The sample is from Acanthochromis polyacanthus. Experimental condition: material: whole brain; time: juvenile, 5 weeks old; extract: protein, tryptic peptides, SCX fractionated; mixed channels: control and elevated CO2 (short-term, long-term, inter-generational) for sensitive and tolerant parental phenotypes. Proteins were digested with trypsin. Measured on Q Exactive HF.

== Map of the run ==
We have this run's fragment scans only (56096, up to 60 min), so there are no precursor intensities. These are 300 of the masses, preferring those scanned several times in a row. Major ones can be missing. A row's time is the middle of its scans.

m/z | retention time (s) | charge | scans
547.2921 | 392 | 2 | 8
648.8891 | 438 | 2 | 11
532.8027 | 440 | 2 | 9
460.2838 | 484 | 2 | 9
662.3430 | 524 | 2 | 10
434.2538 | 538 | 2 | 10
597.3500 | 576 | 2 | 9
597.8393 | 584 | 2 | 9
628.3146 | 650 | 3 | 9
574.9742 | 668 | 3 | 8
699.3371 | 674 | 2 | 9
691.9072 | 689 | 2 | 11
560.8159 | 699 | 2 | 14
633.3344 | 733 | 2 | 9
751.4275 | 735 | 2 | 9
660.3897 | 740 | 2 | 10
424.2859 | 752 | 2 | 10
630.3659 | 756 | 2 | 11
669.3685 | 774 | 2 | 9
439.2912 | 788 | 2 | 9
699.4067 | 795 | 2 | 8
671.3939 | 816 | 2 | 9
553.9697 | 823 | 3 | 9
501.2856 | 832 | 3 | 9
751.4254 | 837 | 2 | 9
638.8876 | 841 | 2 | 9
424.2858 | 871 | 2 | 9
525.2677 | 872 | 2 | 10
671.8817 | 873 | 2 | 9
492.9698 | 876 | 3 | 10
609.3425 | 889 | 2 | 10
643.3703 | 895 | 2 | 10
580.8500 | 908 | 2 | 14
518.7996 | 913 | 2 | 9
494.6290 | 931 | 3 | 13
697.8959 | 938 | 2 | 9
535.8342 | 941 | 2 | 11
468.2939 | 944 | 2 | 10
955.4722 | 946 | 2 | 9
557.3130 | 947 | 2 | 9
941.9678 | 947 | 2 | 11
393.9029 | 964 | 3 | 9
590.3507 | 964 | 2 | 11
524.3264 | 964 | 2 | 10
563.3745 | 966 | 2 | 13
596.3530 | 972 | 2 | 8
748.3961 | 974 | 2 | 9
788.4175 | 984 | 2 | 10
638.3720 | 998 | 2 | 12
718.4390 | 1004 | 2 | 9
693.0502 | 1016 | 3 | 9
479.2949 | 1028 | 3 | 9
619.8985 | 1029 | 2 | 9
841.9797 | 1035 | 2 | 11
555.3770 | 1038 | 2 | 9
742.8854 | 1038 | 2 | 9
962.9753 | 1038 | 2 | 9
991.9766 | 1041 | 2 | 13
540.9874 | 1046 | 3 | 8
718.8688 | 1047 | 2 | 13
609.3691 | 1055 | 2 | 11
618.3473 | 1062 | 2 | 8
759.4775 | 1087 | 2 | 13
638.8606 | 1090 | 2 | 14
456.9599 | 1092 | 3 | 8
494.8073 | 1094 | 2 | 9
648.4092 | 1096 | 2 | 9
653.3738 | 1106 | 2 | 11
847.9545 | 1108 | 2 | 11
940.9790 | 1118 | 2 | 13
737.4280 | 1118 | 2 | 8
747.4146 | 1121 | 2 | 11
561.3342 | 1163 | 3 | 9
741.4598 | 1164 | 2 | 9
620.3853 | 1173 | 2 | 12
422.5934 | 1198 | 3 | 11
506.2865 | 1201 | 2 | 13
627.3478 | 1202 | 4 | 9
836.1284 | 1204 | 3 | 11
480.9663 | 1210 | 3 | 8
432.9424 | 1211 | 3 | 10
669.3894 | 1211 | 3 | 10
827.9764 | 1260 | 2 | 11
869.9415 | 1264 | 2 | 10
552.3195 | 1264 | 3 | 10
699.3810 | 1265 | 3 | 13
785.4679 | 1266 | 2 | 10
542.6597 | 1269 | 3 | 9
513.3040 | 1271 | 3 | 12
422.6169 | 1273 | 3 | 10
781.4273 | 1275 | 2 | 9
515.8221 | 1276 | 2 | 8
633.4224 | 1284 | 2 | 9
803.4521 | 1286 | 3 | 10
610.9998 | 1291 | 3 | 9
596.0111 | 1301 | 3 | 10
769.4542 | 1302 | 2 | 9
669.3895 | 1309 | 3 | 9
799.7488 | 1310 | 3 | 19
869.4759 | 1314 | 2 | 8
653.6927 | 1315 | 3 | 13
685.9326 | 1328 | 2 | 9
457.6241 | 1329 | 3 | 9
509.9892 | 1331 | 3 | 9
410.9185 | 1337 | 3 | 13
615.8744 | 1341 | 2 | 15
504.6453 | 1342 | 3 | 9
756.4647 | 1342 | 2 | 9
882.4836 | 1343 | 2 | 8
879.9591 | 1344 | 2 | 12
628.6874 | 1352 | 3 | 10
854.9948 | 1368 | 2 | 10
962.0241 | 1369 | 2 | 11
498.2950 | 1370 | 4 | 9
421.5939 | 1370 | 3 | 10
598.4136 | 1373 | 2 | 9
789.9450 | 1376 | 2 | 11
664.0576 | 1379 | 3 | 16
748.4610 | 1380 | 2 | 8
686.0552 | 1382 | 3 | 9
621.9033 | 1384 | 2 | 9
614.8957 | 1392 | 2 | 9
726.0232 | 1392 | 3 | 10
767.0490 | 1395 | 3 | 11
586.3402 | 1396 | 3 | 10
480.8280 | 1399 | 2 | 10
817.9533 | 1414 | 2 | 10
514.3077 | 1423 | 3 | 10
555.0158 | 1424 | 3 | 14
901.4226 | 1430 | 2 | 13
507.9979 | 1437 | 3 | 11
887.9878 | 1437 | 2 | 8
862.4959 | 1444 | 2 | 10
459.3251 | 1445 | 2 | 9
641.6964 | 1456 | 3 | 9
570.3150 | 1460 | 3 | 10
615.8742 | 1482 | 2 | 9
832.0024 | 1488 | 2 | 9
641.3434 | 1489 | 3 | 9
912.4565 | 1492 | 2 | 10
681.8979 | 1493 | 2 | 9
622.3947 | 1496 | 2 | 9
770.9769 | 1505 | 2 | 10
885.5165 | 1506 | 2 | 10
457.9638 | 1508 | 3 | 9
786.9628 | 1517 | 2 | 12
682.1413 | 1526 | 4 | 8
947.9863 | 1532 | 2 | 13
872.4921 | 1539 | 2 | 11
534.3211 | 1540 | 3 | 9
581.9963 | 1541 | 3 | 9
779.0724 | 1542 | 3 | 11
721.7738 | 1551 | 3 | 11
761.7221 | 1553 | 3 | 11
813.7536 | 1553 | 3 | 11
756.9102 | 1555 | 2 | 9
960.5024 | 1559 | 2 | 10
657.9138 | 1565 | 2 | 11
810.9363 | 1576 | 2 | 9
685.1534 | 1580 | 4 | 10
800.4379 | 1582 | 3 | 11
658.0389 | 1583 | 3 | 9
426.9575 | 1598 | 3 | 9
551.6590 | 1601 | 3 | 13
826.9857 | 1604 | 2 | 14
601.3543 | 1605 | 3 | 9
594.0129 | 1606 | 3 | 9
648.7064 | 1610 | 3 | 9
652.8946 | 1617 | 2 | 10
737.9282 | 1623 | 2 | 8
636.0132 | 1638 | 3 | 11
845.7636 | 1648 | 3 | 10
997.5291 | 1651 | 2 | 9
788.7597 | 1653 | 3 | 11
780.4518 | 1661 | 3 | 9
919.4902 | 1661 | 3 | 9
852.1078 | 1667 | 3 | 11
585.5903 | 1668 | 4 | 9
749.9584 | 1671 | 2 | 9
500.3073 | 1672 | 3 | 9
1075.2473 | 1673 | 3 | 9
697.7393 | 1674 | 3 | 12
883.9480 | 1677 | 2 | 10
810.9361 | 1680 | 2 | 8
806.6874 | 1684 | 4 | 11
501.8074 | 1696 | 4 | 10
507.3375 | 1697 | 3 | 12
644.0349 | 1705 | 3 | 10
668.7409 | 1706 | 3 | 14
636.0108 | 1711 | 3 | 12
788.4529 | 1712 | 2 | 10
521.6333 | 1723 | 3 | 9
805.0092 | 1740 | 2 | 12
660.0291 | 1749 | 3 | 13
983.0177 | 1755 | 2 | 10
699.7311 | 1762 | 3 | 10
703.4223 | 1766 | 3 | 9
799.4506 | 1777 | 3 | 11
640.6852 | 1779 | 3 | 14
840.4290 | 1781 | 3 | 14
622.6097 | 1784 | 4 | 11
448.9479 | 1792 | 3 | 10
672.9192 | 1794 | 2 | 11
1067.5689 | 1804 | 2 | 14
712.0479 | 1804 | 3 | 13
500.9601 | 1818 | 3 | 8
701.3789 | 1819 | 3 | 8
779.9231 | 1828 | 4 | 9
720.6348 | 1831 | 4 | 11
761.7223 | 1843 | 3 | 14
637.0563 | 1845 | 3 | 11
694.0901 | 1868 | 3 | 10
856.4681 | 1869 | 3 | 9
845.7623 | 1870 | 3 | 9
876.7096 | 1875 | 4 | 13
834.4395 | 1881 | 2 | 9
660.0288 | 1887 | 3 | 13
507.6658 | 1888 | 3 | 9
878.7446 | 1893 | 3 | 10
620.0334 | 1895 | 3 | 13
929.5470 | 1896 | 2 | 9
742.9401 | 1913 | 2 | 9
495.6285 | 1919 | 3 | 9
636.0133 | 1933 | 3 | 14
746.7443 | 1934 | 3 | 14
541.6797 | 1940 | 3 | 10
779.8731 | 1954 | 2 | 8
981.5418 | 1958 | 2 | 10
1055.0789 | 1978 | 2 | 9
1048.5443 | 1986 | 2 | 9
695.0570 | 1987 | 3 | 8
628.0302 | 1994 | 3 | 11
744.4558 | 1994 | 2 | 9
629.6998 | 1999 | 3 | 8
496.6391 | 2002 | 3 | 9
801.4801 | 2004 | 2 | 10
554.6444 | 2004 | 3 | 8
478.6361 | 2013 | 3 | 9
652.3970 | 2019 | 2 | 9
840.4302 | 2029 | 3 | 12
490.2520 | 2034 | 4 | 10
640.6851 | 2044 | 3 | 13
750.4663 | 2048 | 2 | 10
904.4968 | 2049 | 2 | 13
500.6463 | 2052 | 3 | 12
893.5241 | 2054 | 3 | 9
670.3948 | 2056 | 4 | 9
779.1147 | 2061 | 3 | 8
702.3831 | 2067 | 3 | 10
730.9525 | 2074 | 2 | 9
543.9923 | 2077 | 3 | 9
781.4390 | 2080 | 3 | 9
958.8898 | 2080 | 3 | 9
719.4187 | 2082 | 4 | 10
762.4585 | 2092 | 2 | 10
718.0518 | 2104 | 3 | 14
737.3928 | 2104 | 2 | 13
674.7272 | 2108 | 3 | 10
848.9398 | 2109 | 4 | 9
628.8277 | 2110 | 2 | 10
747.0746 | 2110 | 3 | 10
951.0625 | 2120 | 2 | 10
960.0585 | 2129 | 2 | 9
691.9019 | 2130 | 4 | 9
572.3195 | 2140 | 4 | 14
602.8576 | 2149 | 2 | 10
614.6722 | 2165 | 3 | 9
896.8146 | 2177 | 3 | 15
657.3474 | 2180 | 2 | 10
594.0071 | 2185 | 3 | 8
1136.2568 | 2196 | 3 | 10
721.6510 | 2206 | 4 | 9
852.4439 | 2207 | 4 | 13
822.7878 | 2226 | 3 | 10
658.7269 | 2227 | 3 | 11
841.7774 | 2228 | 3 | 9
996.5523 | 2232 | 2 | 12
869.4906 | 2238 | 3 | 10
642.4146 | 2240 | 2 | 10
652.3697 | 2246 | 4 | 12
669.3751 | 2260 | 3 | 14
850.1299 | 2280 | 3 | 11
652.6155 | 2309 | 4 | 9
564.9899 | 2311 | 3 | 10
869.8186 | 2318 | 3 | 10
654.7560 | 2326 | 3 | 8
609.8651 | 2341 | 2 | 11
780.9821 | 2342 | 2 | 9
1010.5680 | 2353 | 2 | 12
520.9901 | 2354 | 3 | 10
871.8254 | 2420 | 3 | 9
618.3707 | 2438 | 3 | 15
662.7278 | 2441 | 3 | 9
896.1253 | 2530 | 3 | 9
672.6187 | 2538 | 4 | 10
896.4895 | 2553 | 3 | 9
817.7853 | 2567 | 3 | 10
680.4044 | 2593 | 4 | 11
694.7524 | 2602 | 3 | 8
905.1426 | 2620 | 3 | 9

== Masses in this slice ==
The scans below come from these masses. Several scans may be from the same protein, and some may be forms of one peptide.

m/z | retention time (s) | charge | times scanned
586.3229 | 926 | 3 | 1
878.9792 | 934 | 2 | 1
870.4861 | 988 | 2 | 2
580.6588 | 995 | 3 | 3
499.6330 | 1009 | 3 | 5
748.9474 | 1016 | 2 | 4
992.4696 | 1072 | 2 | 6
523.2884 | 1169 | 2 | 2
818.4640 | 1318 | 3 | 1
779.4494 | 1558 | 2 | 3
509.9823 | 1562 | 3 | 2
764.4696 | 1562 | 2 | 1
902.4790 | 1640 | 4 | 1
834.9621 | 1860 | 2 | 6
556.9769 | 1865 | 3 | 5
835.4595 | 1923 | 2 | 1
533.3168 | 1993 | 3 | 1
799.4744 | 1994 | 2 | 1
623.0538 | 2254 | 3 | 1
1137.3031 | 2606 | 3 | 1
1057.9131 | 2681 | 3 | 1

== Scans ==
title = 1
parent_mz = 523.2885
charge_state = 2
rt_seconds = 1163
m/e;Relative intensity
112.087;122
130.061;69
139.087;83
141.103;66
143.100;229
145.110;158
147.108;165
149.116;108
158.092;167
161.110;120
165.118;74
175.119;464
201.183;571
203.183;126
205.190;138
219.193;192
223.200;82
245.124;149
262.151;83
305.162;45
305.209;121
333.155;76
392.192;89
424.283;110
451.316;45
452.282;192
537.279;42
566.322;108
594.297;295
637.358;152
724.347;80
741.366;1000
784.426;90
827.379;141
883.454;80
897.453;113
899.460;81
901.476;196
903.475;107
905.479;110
Match: (+304.21)-FGGAFSR
Match probability: 0.99
Fragment assignments:
| m/z | ion |
|---|---|
| 175.119 | y1 |
| 262.151 | y2 |
| 537.279 | y5 |
| 594.297 | y6 |
| 452.282 | b1 |
| 566.322 | b3 |
| 637.358 | b4 |
| 784.426 | b5 |
| 158.092 | y1-NH3 |
| 245.124 | y2-NH3 |
| 392.192 | y3-NH3 |
| 424.283 | a1 |
| 333.155 | internal-GGAF |
| 112.087 | imm. R-NH3 |
| 305.209 | cleaved tag |

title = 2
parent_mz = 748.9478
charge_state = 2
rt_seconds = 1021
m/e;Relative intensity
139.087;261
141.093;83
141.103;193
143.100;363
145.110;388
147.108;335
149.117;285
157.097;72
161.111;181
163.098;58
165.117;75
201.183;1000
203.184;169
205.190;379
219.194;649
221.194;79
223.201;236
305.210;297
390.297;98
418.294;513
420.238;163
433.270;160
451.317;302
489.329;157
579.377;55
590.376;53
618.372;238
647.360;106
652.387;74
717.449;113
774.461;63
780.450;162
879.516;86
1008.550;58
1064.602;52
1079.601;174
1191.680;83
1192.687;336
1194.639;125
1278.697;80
Match: (+304.21)-IAEVGAGGSK(+304.21)
Match probability: 0.99
Fragment assignments:
| m/z | ion |
|---|---|
| 451.317 | y1 |
| 652.387 | y4 |
| 780.450 | y6 |
| 879.516 | y7 |
| 1008.550 | y8 |
| 1079.601 | y9 |
| 418.294 | b1 |
| 489.329 | b2 |
| 618.372 | b3 |
| 717.449 | b4 |
| 774.461 | b5 |
| 390.297 | a1 |
| 590.376 | a3 |
| 305.210 | cleaved tag |

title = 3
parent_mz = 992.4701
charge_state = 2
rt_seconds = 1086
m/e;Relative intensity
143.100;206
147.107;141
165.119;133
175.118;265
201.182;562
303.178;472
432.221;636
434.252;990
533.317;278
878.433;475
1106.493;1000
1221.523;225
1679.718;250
Match: (+304.21)-EVTENSEELTDEQR with an M+1 precursor
Match probability: 0.80
Other contenders: none of these (0.20)
Fragment assignments:
| m/z | ion |
|---|---|
| 175.118 | y1 |
| 303.178 | y2 |
| 432.221 | y3 |
| 1106.493 | y9 |
| 434.252 | b1 |
| 533.317 | b2 |

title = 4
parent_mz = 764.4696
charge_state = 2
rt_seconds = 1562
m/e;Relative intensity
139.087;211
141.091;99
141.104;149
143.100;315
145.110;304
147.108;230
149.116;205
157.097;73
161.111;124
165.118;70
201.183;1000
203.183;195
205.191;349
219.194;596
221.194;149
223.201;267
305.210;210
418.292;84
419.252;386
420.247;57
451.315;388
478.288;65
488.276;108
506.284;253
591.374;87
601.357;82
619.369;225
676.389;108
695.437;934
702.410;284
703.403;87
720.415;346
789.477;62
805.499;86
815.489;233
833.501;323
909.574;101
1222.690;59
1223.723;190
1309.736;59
Match: (+304.21)-NSITIPFK(+304.21)
Match probability: 0.99
Fragment assignments:
| m/z | ion |
|---|---|
| 451.315 | y1 |
| 695.437 | y3 |
| 909.574 | y5 |
| 419.252 | b1 |
| 506.284 | b2 |
| 619.369 | b3 |
| 720.415 | b4 |
| 833.501 | b5 |
| 488.276 | b2-H2O |
| 601.357 | b3-H2O |
| 702.410 | b4-H2O |
| 815.489 | b5-H2O |
| 478.288 | a2 |
| 591.374 | a3 |
| 805.499 | a5 |
| 305.210 | cleaved tag |

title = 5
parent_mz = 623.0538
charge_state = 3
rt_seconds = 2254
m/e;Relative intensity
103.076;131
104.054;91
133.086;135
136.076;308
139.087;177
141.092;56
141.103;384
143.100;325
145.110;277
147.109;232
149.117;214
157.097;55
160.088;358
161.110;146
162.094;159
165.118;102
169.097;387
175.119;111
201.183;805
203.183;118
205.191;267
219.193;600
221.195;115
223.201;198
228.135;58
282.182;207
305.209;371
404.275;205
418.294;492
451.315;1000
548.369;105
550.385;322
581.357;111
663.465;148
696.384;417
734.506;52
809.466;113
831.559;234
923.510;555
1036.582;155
Match: (+304.21)-LYDLNLPALVK(+304.21)
Match probability: 0.99
Fragment assignments:
| m/z | ion |
|---|---|
| 451.315 | y1 |
| 550.385 | y2 |
| 663.465 | y3 |
| 734.506 | y4 |
| 831.559 | y5 |
| 418.294 | b1 |
| 581.357 | b2 |
| 696.384 | b3 |
| 809.466 | b4 |
| 923.510 | b5 |
| 1036.582 | b6 |
| 282.182 | internal-LPA |
| 136.076 | imm. Y |
| 305.209 | cleaved tag |

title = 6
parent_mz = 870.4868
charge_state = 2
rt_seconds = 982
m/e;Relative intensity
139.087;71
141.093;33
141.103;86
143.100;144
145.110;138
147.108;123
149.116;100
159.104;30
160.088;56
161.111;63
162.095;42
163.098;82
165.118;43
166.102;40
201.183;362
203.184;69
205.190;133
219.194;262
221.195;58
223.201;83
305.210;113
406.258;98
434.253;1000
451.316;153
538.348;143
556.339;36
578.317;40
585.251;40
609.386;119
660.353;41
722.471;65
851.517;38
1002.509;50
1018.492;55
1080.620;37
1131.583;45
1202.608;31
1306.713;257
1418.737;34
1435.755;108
Match: (+304.21)-EPETQELASK(+304.21)
Match probability: 0.99
Fragment assignments:
| m/z | ion |
|---|---|
| 451.316 | y1 |
| 538.348 | y2 |
| 609.386 | y3 |
| 722.471 | y4 |
| 851.517 | y5 |
| 1080.620 | y7 |
| 1306.713 | y9 |
| 434.253 | b1 |
| 660.353 | b3 |
| 1018.492 | b6 |
| 1131.583 | b7 |
| 1202.608 | b8 |
| 406.258 | a1 |
| 585.251 | internal-PETQE |
| 305.210 | cleaved tag |

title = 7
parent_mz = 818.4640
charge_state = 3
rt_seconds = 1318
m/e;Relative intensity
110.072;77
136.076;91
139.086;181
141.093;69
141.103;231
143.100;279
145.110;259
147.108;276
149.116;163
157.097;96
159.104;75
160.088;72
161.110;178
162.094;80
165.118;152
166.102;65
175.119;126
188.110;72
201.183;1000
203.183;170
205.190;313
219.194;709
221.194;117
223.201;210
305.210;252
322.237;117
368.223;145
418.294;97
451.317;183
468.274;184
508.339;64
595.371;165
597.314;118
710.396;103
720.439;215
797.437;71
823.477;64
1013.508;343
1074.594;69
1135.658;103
Match: no reliable match

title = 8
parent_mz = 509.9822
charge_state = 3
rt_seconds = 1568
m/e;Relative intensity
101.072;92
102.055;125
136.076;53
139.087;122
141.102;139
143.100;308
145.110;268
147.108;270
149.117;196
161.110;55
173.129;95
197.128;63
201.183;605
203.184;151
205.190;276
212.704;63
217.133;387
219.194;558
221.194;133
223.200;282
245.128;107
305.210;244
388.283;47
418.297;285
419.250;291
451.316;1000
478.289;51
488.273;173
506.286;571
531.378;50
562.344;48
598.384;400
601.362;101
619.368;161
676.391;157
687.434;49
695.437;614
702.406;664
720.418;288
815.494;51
Same neutral mass as scan 4, at another charge and at about the same time. The peaks in common include that scan's b1, b2, b3, b4, y1 and y3.
Match: (+304.21)-NSITIPFK(+304.21)
Match probability: 0.99
Fragment assignments:
| m/z | ion |
|---|---|
| 451.316 | y1 |
| 598.384 | y2 |
| 695.437 | y3 |
| 419.250 | b1 |
| 506.286 | b2 |
| 619.368 | b3 |
| 720.418 | b4 |
| 488.273 | b2-H2O |
| 601.362 | b3-H2O |
| 702.406 | b4-H2O |
| 815.494 | b5-H2O |
| 478.289 | a2 |
| 217.133 | internal-PF-CO |
| 245.128 | internal-PF |
| 305.210 | cleaved tag |

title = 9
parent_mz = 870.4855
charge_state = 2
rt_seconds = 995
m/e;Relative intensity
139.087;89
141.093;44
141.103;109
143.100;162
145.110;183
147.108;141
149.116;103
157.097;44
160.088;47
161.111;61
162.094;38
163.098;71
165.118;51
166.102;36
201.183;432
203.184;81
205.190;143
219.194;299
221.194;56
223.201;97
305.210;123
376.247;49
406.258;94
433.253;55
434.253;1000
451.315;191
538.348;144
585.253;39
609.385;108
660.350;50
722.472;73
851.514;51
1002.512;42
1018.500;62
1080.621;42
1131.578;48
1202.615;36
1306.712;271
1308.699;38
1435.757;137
The same precursor as scan 6 and at about the same time. Shared peaks include that scan's b8, y1, y2, y3, y4, y5, y7 and y9.
Match: (+304.21)-EPETQELASK(+304.21)
Match probability: 0.99
Fragment assignments:
| m/z | ion |
|---|---|
| 451.315 | y1 |
| 538.348 | y2 |
| 609.385 | y3 |
| 722.472 | y4 |
| 851.514 | y5 |
| 1080.621 | y7 |
| 1306.712 | y9 |
| 434.253 | b1 |
| 660.350 | b3 |
| 1018.500 | b6 |
| 1131.578 | b7 |
| 1202.615 | b8 |
| 406.258 | a1 |
| 585.253 | internal-PETQE |
| 305.210 | cleaved tag |

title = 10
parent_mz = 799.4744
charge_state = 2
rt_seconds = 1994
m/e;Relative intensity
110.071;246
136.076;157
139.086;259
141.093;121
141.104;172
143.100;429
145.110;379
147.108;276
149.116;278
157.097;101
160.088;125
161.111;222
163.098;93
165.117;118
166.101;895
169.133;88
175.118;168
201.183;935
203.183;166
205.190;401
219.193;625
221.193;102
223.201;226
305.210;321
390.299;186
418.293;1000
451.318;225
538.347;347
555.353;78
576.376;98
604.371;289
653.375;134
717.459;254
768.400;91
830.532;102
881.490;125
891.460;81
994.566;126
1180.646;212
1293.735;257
Match: (+304.21)-LWLLDDSK(+304.21)
Match probability: 0.99
Fragment assignments:
| m/z | ion |
|---|---|
| 451.318 | y1 |
| 538.347 | y2 |
| 653.375 | y3 |
| 768.400 | y4 |
| 881.490 | y5 |
| 994.566 | y6 |
| 1180.646 | y7 |
| 418.293 | b1 |
| 604.371 | b2 |
| 717.459 | b3 |
| 830.532 | b4 |
| 390.299 | a1 |
| 576.376 | a2 |
| 305.210 | cleaved tag |

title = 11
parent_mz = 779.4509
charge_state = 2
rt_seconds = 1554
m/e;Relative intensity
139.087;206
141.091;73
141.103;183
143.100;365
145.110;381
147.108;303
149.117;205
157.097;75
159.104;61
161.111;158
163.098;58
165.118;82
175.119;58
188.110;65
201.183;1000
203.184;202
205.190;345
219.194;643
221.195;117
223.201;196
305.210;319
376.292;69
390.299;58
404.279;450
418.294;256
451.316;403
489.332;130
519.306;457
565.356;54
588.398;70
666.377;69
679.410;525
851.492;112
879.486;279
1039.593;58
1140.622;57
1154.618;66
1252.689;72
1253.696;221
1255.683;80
Match: (+304.21)-IAVFEEGGK(+304.21)
Match probability: 0.70
Other contenders: (+304.21)-VDFNVPMK(+304.21) (0.15); none of these (0.15)
More than one sequence is compatible with the scan.
Fragment assignments (top candidate):
| m/z | ion |
|---|---|
| 451.316 | y1 |
| 565.356 | y3 |
| 1140.622 | y8 |
| 418.294 | b1 |
| 489.332 | b2 |
| 588.398 | b3 |
| 390.299 | a1 |
| 305.210 | cleaved tag |

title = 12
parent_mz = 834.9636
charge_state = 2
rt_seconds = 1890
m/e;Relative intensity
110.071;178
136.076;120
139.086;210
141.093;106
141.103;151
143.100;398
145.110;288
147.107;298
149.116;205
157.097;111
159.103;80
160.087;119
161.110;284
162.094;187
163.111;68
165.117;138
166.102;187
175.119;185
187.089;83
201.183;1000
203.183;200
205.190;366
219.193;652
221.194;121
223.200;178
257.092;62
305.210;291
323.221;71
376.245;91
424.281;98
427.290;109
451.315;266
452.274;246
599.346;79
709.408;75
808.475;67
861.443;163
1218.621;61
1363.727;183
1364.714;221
Match: (+304.21)-FFFDVGSNK(+304.21)
Match probability: 0.90
Fragment assignments:
| m/z | ion |
|---|---|
| 451.315 | y1 |
| 709.408 | y4 |
| 808.475 | y5 |
| 452.274 | b1 |
| 599.346 | b2 |
| 861.443 | b4 |
| 1218.621 | b8 |
| 424.281 | a1 |
| 305.210 | cleaved tag |

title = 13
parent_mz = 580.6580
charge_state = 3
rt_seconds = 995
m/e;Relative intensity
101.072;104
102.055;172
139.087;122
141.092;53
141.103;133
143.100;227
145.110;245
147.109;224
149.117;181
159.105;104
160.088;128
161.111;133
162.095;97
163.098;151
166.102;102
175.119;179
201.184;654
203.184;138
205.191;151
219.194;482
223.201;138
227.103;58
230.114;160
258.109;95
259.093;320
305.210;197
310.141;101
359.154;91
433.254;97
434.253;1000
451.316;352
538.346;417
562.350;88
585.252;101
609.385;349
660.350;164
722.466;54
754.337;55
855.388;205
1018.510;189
Same neutral mass as scan 9, in a different charge state and at about the same time. Shared peaks include that scan's b1, b3, b6, y1, y2, y3 and y4.
Match: (+304.21)-EPETQELASK(+304.21)
Match probability: 0.99
Fragment assignments:
| m/z | ion |
|---|---|
| 451.316 | y1 |
| 538.346 | y2 |
| 609.385 | y3 |
| 722.466 | y4 |
| 434.253 | b1 |
| 660.350 | b3 |
| 1018.510 | b6 |
| 359.154 | internal-ETQ |
| 585.252 | internal-PETQE |
| 101.072 | imm. Q |
| 102.055 | imm. E |
| 305.210 | cleaved tag |

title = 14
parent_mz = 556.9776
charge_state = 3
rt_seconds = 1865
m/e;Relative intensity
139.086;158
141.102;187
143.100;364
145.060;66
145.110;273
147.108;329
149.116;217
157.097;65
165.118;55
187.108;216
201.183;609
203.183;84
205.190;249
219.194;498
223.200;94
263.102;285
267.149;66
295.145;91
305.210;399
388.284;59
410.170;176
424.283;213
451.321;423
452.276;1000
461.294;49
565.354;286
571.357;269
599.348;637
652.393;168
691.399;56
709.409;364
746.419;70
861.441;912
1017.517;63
Same neutral mass as scan 12, at another charge and at about the same time. Shared peaks include that scan's b1, b2, b4, y1 and y4.
Match: (+304.21)-FFFDVGSNK(+304.21)
Match probability: 0.99
Fragment assignments:
| m/z | ion |
|---|---|
| 451.321 | y1 |
| 565.354 | y2 |
| 652.393 | y3 |
| 709.409 | y4 |
| 452.276 | b1 |
| 599.348 | b2 |
| 746.419 | b3 |
| 861.441 | b4 |
| 1017.517 | b6 |
| 691.399 | y4-H2O |
| 424.283 | a1 |
| 571.357 | a2 |
| 145.060 | internal-GS |
| 157.097 | internal-VG |
| 263.102 | internal-FD |
| 267.149 | internal-FF-CO |
| 295.145 | internal-FF |
| 410.170 | internal-FFD |
| 305.210 | cleaved tag |

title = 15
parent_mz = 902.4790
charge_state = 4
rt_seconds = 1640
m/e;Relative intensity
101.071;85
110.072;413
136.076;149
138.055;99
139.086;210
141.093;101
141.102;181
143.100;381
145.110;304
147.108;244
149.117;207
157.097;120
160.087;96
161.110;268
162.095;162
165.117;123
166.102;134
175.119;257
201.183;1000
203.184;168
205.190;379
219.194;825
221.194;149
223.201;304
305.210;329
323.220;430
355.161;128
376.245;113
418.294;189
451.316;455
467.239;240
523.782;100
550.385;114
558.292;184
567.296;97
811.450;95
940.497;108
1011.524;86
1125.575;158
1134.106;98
Match: not identified

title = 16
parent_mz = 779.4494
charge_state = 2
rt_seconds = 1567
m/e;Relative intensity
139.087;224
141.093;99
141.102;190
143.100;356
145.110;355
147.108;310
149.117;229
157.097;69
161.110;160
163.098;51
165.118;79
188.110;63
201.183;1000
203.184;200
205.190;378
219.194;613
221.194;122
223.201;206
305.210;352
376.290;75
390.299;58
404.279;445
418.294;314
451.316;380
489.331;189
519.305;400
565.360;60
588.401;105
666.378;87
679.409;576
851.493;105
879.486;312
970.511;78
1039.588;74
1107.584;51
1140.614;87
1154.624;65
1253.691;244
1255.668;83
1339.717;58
Match: (+304.21)-IAVFEEGGK(+304.21)
Match probability: 0.70
Other contenders: (+304.21)-VDFNVPMK(+304.21) (0.10); none of these (0.20)
More than one sequence is compatible with the scan.
Fragment assignments (top candidate):
| m/z | ion |
|---|---|
| 451.316 | y1 |
| 565.360 | y3 |
| 970.511 | y6 |
| 1140.614 | y8 |
| 418.294 | b1 |
| 489.331 | b2 |
| 588.401 | b3 |
| 1107.584 | b8 |
| 390.299 | a1 |
| 305.210 | cleaved tag |

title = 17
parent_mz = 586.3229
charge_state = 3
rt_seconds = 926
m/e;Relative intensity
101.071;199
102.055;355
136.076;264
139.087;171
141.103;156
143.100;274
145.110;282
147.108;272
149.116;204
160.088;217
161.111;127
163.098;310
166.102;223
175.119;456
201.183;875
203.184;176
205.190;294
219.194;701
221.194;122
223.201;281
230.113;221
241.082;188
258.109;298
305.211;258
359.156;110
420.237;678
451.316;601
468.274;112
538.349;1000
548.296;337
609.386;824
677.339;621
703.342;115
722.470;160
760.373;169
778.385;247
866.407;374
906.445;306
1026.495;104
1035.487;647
Match: (+304.21)-DQETQELASK(+304.21)
Match probability: 0.99
Fragment assignments:
| m/z | ion |
|---|---|
| 451.316 | y1 |
| 538.349 | y2 |
| 609.386 | y3 |
| 722.470 | y4 |
| 420.237 | b1 |
| 548.296 | b2 |
| 677.339 | b3 |
| 778.385 | b4 |
| 906.445 | b5 |
| 1035.487 | b6 |
| 760.373 | b4-H2O |
| 230.113 | internal-TQ |
| 258.109 | internal-QE |
| 359.156 | internal-QET |
| 101.071 | imm. Q |
| 102.055 | imm. E |
| 305.211 | cleaved tag |

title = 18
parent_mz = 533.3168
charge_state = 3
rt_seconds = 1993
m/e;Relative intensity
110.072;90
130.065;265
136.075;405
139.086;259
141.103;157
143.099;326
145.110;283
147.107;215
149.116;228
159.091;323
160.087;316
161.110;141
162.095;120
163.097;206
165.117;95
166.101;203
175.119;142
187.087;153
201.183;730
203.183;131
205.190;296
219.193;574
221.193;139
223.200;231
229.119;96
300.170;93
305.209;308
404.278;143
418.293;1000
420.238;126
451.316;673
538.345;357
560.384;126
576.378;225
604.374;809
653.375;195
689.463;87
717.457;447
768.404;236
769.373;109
Same neutral mass as scan 10, at another charge and at about the same time. Shared peaks include scan 10's b1, b2, b3, y1, y2, y3 and y4.
Match: (+304.21)-LWLLDDSK(+304.21)
Match probability: 0.99
Fragment assignments:
| m/z | ion |
|---|---|
| 451.316 | y1 |
| 538.345 | y2 |
| 653.375 | y3 |
| 768.404 | y4 |
| 418.293 | b1 |
| 604.374 | b2 |
| 717.457 | b3 |
| 576.378 | a2 |
| 689.463 | a3 |
| 159.091 | imm. W |
| 305.209 | cleaved tag |

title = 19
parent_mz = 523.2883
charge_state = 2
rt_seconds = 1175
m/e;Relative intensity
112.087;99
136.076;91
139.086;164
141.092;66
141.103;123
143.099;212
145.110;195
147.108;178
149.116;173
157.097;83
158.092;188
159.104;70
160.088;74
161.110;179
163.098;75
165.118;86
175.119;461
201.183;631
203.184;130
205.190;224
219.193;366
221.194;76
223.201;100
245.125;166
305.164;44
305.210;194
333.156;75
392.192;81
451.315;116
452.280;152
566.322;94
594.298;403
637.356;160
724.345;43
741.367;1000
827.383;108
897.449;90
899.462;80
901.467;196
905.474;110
Same precursor as scan 1 and at about the same time. Shared peaks include scan 1's b1, b3, b4, y1 and y6.
Match: (+304.21)-FGGAFSR
Match probability: 0.98
Fragment assignments:
| m/z | ion |
|---|---|
| 175.119 | y1 |
| 594.298 | y6 |
| 452.280 | b1 |
| 566.322 | b3 |
| 637.356 | b4 |
| 158.092 | y1-NH3 |
| 245.125 | y2-NH3 |
| 392.192 | y3-NH3 |
| 333.156 | internal-GGAF |
| 112.087 | imm. R-NH3 |
| 305.210 | cleaved tag |

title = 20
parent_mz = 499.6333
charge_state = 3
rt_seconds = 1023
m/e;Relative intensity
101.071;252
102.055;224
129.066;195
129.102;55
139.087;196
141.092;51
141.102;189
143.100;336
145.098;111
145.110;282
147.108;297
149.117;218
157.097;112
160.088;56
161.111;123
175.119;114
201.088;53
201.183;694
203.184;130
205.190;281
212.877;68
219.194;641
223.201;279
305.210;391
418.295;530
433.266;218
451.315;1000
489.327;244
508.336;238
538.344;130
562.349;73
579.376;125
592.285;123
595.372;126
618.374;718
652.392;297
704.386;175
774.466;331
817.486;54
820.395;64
Same neutral mass as scan 2, at another charge and at about the same time. The peaks in common include that scan's b1, b2, b3, b5, y1 and y4.
Match: (+304.21)-IAEVGAGGSK(+304.21)
Match probability: 0.99
Fragment assignments:
| m/z | ion |
|---|---|
| 451.315 | y1 |
| 538.344 | y2 |
| 595.372 | y3 |
| 652.392 | y4 |
| 418.295 | b1 |
| 489.327 | b2 |
| 618.374 | b3 |
| 774.466 | b5 |
| 102.055 | imm. E |
| 305.210 | cleaved tag |

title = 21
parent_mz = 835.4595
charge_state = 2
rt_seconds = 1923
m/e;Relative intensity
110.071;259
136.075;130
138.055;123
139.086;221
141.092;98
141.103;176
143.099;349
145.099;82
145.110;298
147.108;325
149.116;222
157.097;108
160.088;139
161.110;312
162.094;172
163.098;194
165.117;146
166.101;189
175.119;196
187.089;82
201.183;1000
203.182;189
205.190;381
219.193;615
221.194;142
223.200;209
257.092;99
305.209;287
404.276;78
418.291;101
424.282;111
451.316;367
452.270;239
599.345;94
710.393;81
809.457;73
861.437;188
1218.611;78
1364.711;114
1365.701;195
Compared with scan 12, the neutral mass is about 0.99 Da heavier. The peaks in common include scan 12's b2, b4 and y1. Shifted by that mass: that scan's y4 to 710.393, y5 to 809.457.
Match: (+304.21)-FFFDVGSN(+0.98)K(+304.21)
Match probability: 0.85
Other contenders: none of these (0.15)
Fragment assignments:
| m/z | ion |
|---|---|
| 451.316 | y1 |
| 710.393 | y4 |
| 809.457 | y5 |
| 1218.611 | y8 |
| 599.345 | b2 |
| 861.437 | b4 |
| 424.282 | a1 |
| 305.209 | cleaved tag |

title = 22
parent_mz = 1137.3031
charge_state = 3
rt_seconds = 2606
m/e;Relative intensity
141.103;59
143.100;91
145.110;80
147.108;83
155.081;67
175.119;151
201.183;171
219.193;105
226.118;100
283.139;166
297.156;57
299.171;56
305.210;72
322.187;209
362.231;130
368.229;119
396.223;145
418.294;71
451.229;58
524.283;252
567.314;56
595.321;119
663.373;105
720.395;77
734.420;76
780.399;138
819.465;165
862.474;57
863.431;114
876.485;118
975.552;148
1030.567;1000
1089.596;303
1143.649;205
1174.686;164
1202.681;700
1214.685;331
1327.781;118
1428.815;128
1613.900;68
Match: (+304.21)-GPGFGVGVGGIPGAGLQAGQTIALPAQGLIEFR
Match probability: 0.99
Fragment assignments:
| m/z | ion |
|---|---|
| 175.119 | y1 |
| 322.187 | y2 |
| 451.229 | y3 |
| 226.118 | y3++ |
| 734.420 | y6 |
| 862.474 | y7 |
| 1030.567 | y9 |
| 1143.649 | y10 |
| 1214.685 | y11 |
| 1327.781 | y12 |
| 1428.815 | y13 |
| 1613.900 | y15 |
| 362.231 | b1 |
| 663.373 | b4 |
| 720.395 | b5 |
| 819.465 | b6 |
| 876.485 | b7 |
| 975.552 | b8 |
| 1089.596 | b10 |
| 1202.681 | b11 |
| 1174.686 | a11 |
| 155.081 | internal-PG |
| 283.139 | internal-PGAG |
| 297.156 | internal-PAQ |
| 299.171 | internal-GLQ |
| 396.223 | internal-PGAGL |
| 524.283 | internal-PGAGLQ |
| 305.210 | cleaved tag |

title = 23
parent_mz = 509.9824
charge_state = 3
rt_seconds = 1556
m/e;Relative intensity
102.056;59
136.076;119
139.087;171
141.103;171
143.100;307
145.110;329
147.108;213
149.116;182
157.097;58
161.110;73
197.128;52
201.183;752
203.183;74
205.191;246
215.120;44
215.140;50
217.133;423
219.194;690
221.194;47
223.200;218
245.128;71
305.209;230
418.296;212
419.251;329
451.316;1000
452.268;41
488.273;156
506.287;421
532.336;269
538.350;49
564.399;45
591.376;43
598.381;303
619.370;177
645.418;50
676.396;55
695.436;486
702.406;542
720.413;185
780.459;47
The same precursor as scan 8 and at about the same time. Recurring here: that scan's b1, b2, b3, b4, y1, y2 and y3.
Match: (+304.21)-NSITIPFK(+304.21)
Match probability: 0.99
Fragment assignments:
| m/z | ion |
|---|---|
| 451.316 | y1 |
| 598.381 | y2 |
| 695.436 | y3 |
| 419.251 | b1 |
| 506.287 | b2 |
| 619.370 | b3 |
| 720.413 | b4 |
| 488.273 | b2-H2O |
| 702.406 | b4-H2O |
| 591.376 | a3 |
| 217.133 | internal-PF-CO |
| 245.128 | internal-PF |
| 305.209 | cleaved tag |

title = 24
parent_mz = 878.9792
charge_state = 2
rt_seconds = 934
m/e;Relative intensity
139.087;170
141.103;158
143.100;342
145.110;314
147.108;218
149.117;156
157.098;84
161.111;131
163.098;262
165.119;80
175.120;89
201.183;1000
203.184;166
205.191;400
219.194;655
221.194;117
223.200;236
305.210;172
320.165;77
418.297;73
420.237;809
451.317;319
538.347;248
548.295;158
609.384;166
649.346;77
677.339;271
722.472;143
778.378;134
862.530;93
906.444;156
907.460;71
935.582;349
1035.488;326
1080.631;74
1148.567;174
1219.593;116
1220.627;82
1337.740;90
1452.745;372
Same neutral mass as scan 17, at another charge and at about the same time. The peaks in common include scan 17's b3, b4, b5, b6, y1, y2, y3 and y4.
Match: (+304.21)-DQETQELASK(+304.21)
Match probability: 0.99
Fragment assignments:
| m/z | ion |
|---|---|
| 451.317 | y1 |
| 538.347 | y2 |
| 609.384 | y3 |
| 722.472 | y4 |
| 1080.631 | y7 |
| 420.237 | b1 |
| 548.295 | b2 |
| 677.339 | b3 |
| 778.378 | b4 |
| 906.444 | b5 |
| 1035.488 | b6 |
| 1148.567 | b7 |
| 1219.593 | b8 |
| 649.346 | a3 |
| 305.210 | cleaved tag |

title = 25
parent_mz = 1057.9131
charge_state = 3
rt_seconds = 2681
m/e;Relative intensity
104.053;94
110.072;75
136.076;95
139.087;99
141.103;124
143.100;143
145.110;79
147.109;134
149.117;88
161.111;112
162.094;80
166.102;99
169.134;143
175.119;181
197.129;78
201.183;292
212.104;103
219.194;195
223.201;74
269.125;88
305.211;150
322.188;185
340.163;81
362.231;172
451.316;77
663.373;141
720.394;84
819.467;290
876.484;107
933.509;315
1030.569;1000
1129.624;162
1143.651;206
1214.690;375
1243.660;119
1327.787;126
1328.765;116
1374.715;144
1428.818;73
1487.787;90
Match: (+304.21)-GPGFGVGGPVGGMLAGQTIALPAQGLIEFR
Match probability: 0.99
Fragment assignments:
| m/z | ion |
|---|---|
| 175.119 | y1 |
| 322.188 | y2 |
| 1143.651 | y10 |
| 1214.690 | y11 |
| 1327.787 | y12 |
| 1428.818 | y13 |
| 362.231 | b1 |
| 663.373 | b4 |
| 720.394 | b5 |
| 819.467 | b6 |
| 876.484 | b7 |
| 933.509 | b8 |
| 1030.569 | b9 |
| 1129.624 | b10 |
| 1243.660 | b12 |
| 1374.715 | b13 |
| 1487.787 | b14 |
| 169.134 | internal-PV-CO |
| 197.129 | internal-PV |
| 212.104 | internal-GGP |
| 104.053 | imm. M |
| 305.211 | cleaved tag |

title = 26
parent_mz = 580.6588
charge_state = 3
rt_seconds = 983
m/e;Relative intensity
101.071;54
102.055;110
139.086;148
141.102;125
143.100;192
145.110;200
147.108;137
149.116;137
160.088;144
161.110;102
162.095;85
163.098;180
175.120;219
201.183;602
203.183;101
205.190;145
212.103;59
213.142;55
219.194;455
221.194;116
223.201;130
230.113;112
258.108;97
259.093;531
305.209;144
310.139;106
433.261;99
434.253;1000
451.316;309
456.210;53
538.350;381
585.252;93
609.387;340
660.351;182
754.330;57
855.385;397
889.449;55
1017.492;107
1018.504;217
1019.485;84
Same neutral mass as scan 9, in a different charge state and at about the same time. Shared peaks include scan 9's b1, b3, b6, y1, y2 and y3.
Match: (+304.21)-EPETQELASK(+304.21)
Match probability: 0.99
Fragment assignments:
| m/z | ion |
|---|---|
| 451.316 | y1 |
| 538.350 | y2 |
| 609.387 | y3 |
| 434.253 | b1 |
| 660.351 | b3 |
| 889.449 | b5 |
| 1018.504 | b6 |
| 456.210 | internal-PETQ |
| 585.252 | internal-PETQE |
| 101.071 | imm. Q |
| 102.055 | imm. E |

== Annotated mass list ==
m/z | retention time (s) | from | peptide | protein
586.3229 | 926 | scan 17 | (+304.21)-DQETQELASK(+304.21) | a variant or close relative of Purine rich element binding protein B (A0A3Q1EQW5)
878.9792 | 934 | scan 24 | (+304.21)-DQETQELASK(+304.21) | a variant or close relative of Purine rich element binding protein B (A0A3Q1EQW5)
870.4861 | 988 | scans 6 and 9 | (+304.21)-EPETQELASK(+304.21) | Purine rich element binding protein B (A0A3Q1EQW5)
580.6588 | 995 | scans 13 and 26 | (+304.21)-EPETQELASK(+304.21) | Purine rich element binding protein B (A0A3Q1EQW5)
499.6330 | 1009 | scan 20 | (+304.21)-IAEVGAGGSK(+304.21) | Purine rich element binding protein B (A0A3Q1EQW5)
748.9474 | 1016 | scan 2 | (+304.21)-IAEVGAGGSK(+304.21) | Purine rich element binding protein B (A0A3Q1EQW5)
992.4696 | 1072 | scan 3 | (+304.21)-EVTENSEELTDEQR with an M+1 precursor (uncertain) | 14-3-3 protein zeta-like (A0A3Q1F6K3), if the peptide is right
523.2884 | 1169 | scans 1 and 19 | (+304.21)-FGGAFSR | Purine rich element binding protein B (A0A3Q1EQW5)
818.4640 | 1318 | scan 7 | unknown | -
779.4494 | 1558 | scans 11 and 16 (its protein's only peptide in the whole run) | (+304.21)-IAVFEEGGK(+304.21) (uncertain) | Phosphoinositide phospholipase C (A0A3Q1FF12), if the peptide is right (rests on one peptide)
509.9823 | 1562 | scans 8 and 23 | (+304.21)-NSITIPFK(+304.21) | Purine rich element binding protein B (A0A3Q1EQW5)
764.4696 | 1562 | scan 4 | (+304.21)-NSITIPFK(+304.21) | Purine rich element binding protein B (A0A3Q1EQW5)
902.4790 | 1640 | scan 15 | unknown | -
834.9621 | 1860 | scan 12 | (+304.21)-FFFDVGSNK(+304.21) | Purine rich element binding protein B (A0A3Q1EQW5)
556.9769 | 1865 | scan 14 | (+304.21)-FFFDVGSNK(+304.21) | Purine rich element binding protein B (A0A3Q1EQW5)
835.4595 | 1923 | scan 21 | (+304.21)-FFFDVGSN(+0.98)K(+304.21) | Purine rich element binding protein B (A0A3Q1EQW5)
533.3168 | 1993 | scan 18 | (+304.21)-LWLLDDSK(+304.21) | Cytoplasmic protein (A0A3Q1GET0)
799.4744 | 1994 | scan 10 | (+304.21)-LWLLDDSK(+304.21) | Cytoplasmic protein (A0A3Q1GET0)
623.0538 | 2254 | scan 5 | (+304.21)-LYDLNLPALVK(+304.21) | Cytoplasmic protein (A0A3Q1GET0)
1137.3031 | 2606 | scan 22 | (+304.21)-GPGFGVGVGGIPGAGLQAGQTIALPAQGLIEFR | Purine rich element binding protein B (A0A3Q1EQW5)
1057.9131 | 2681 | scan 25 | (+304.21)-GPGFGVGGPVGGMLAGQTIALPAQGLIEFR | a variant or close relative of Purine rich element binding protein B (A0A3Q1EQW5)

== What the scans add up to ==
- Scans 1, 2, 4, 6, 8, 9, 12, 13, 14, 17, 19, 20, 21, 22, 23, 24, 25 and 26: 8 peptides of Purine rich element binding protein B (A0A3Q1EQW5) or of its close relatives.
- Scans 5, 10 and 18: 2 peptides of Cytoplasmic protein (A0A3Q1GET0). These scans cover residues 29-36 and 106-116 of its 393 residues.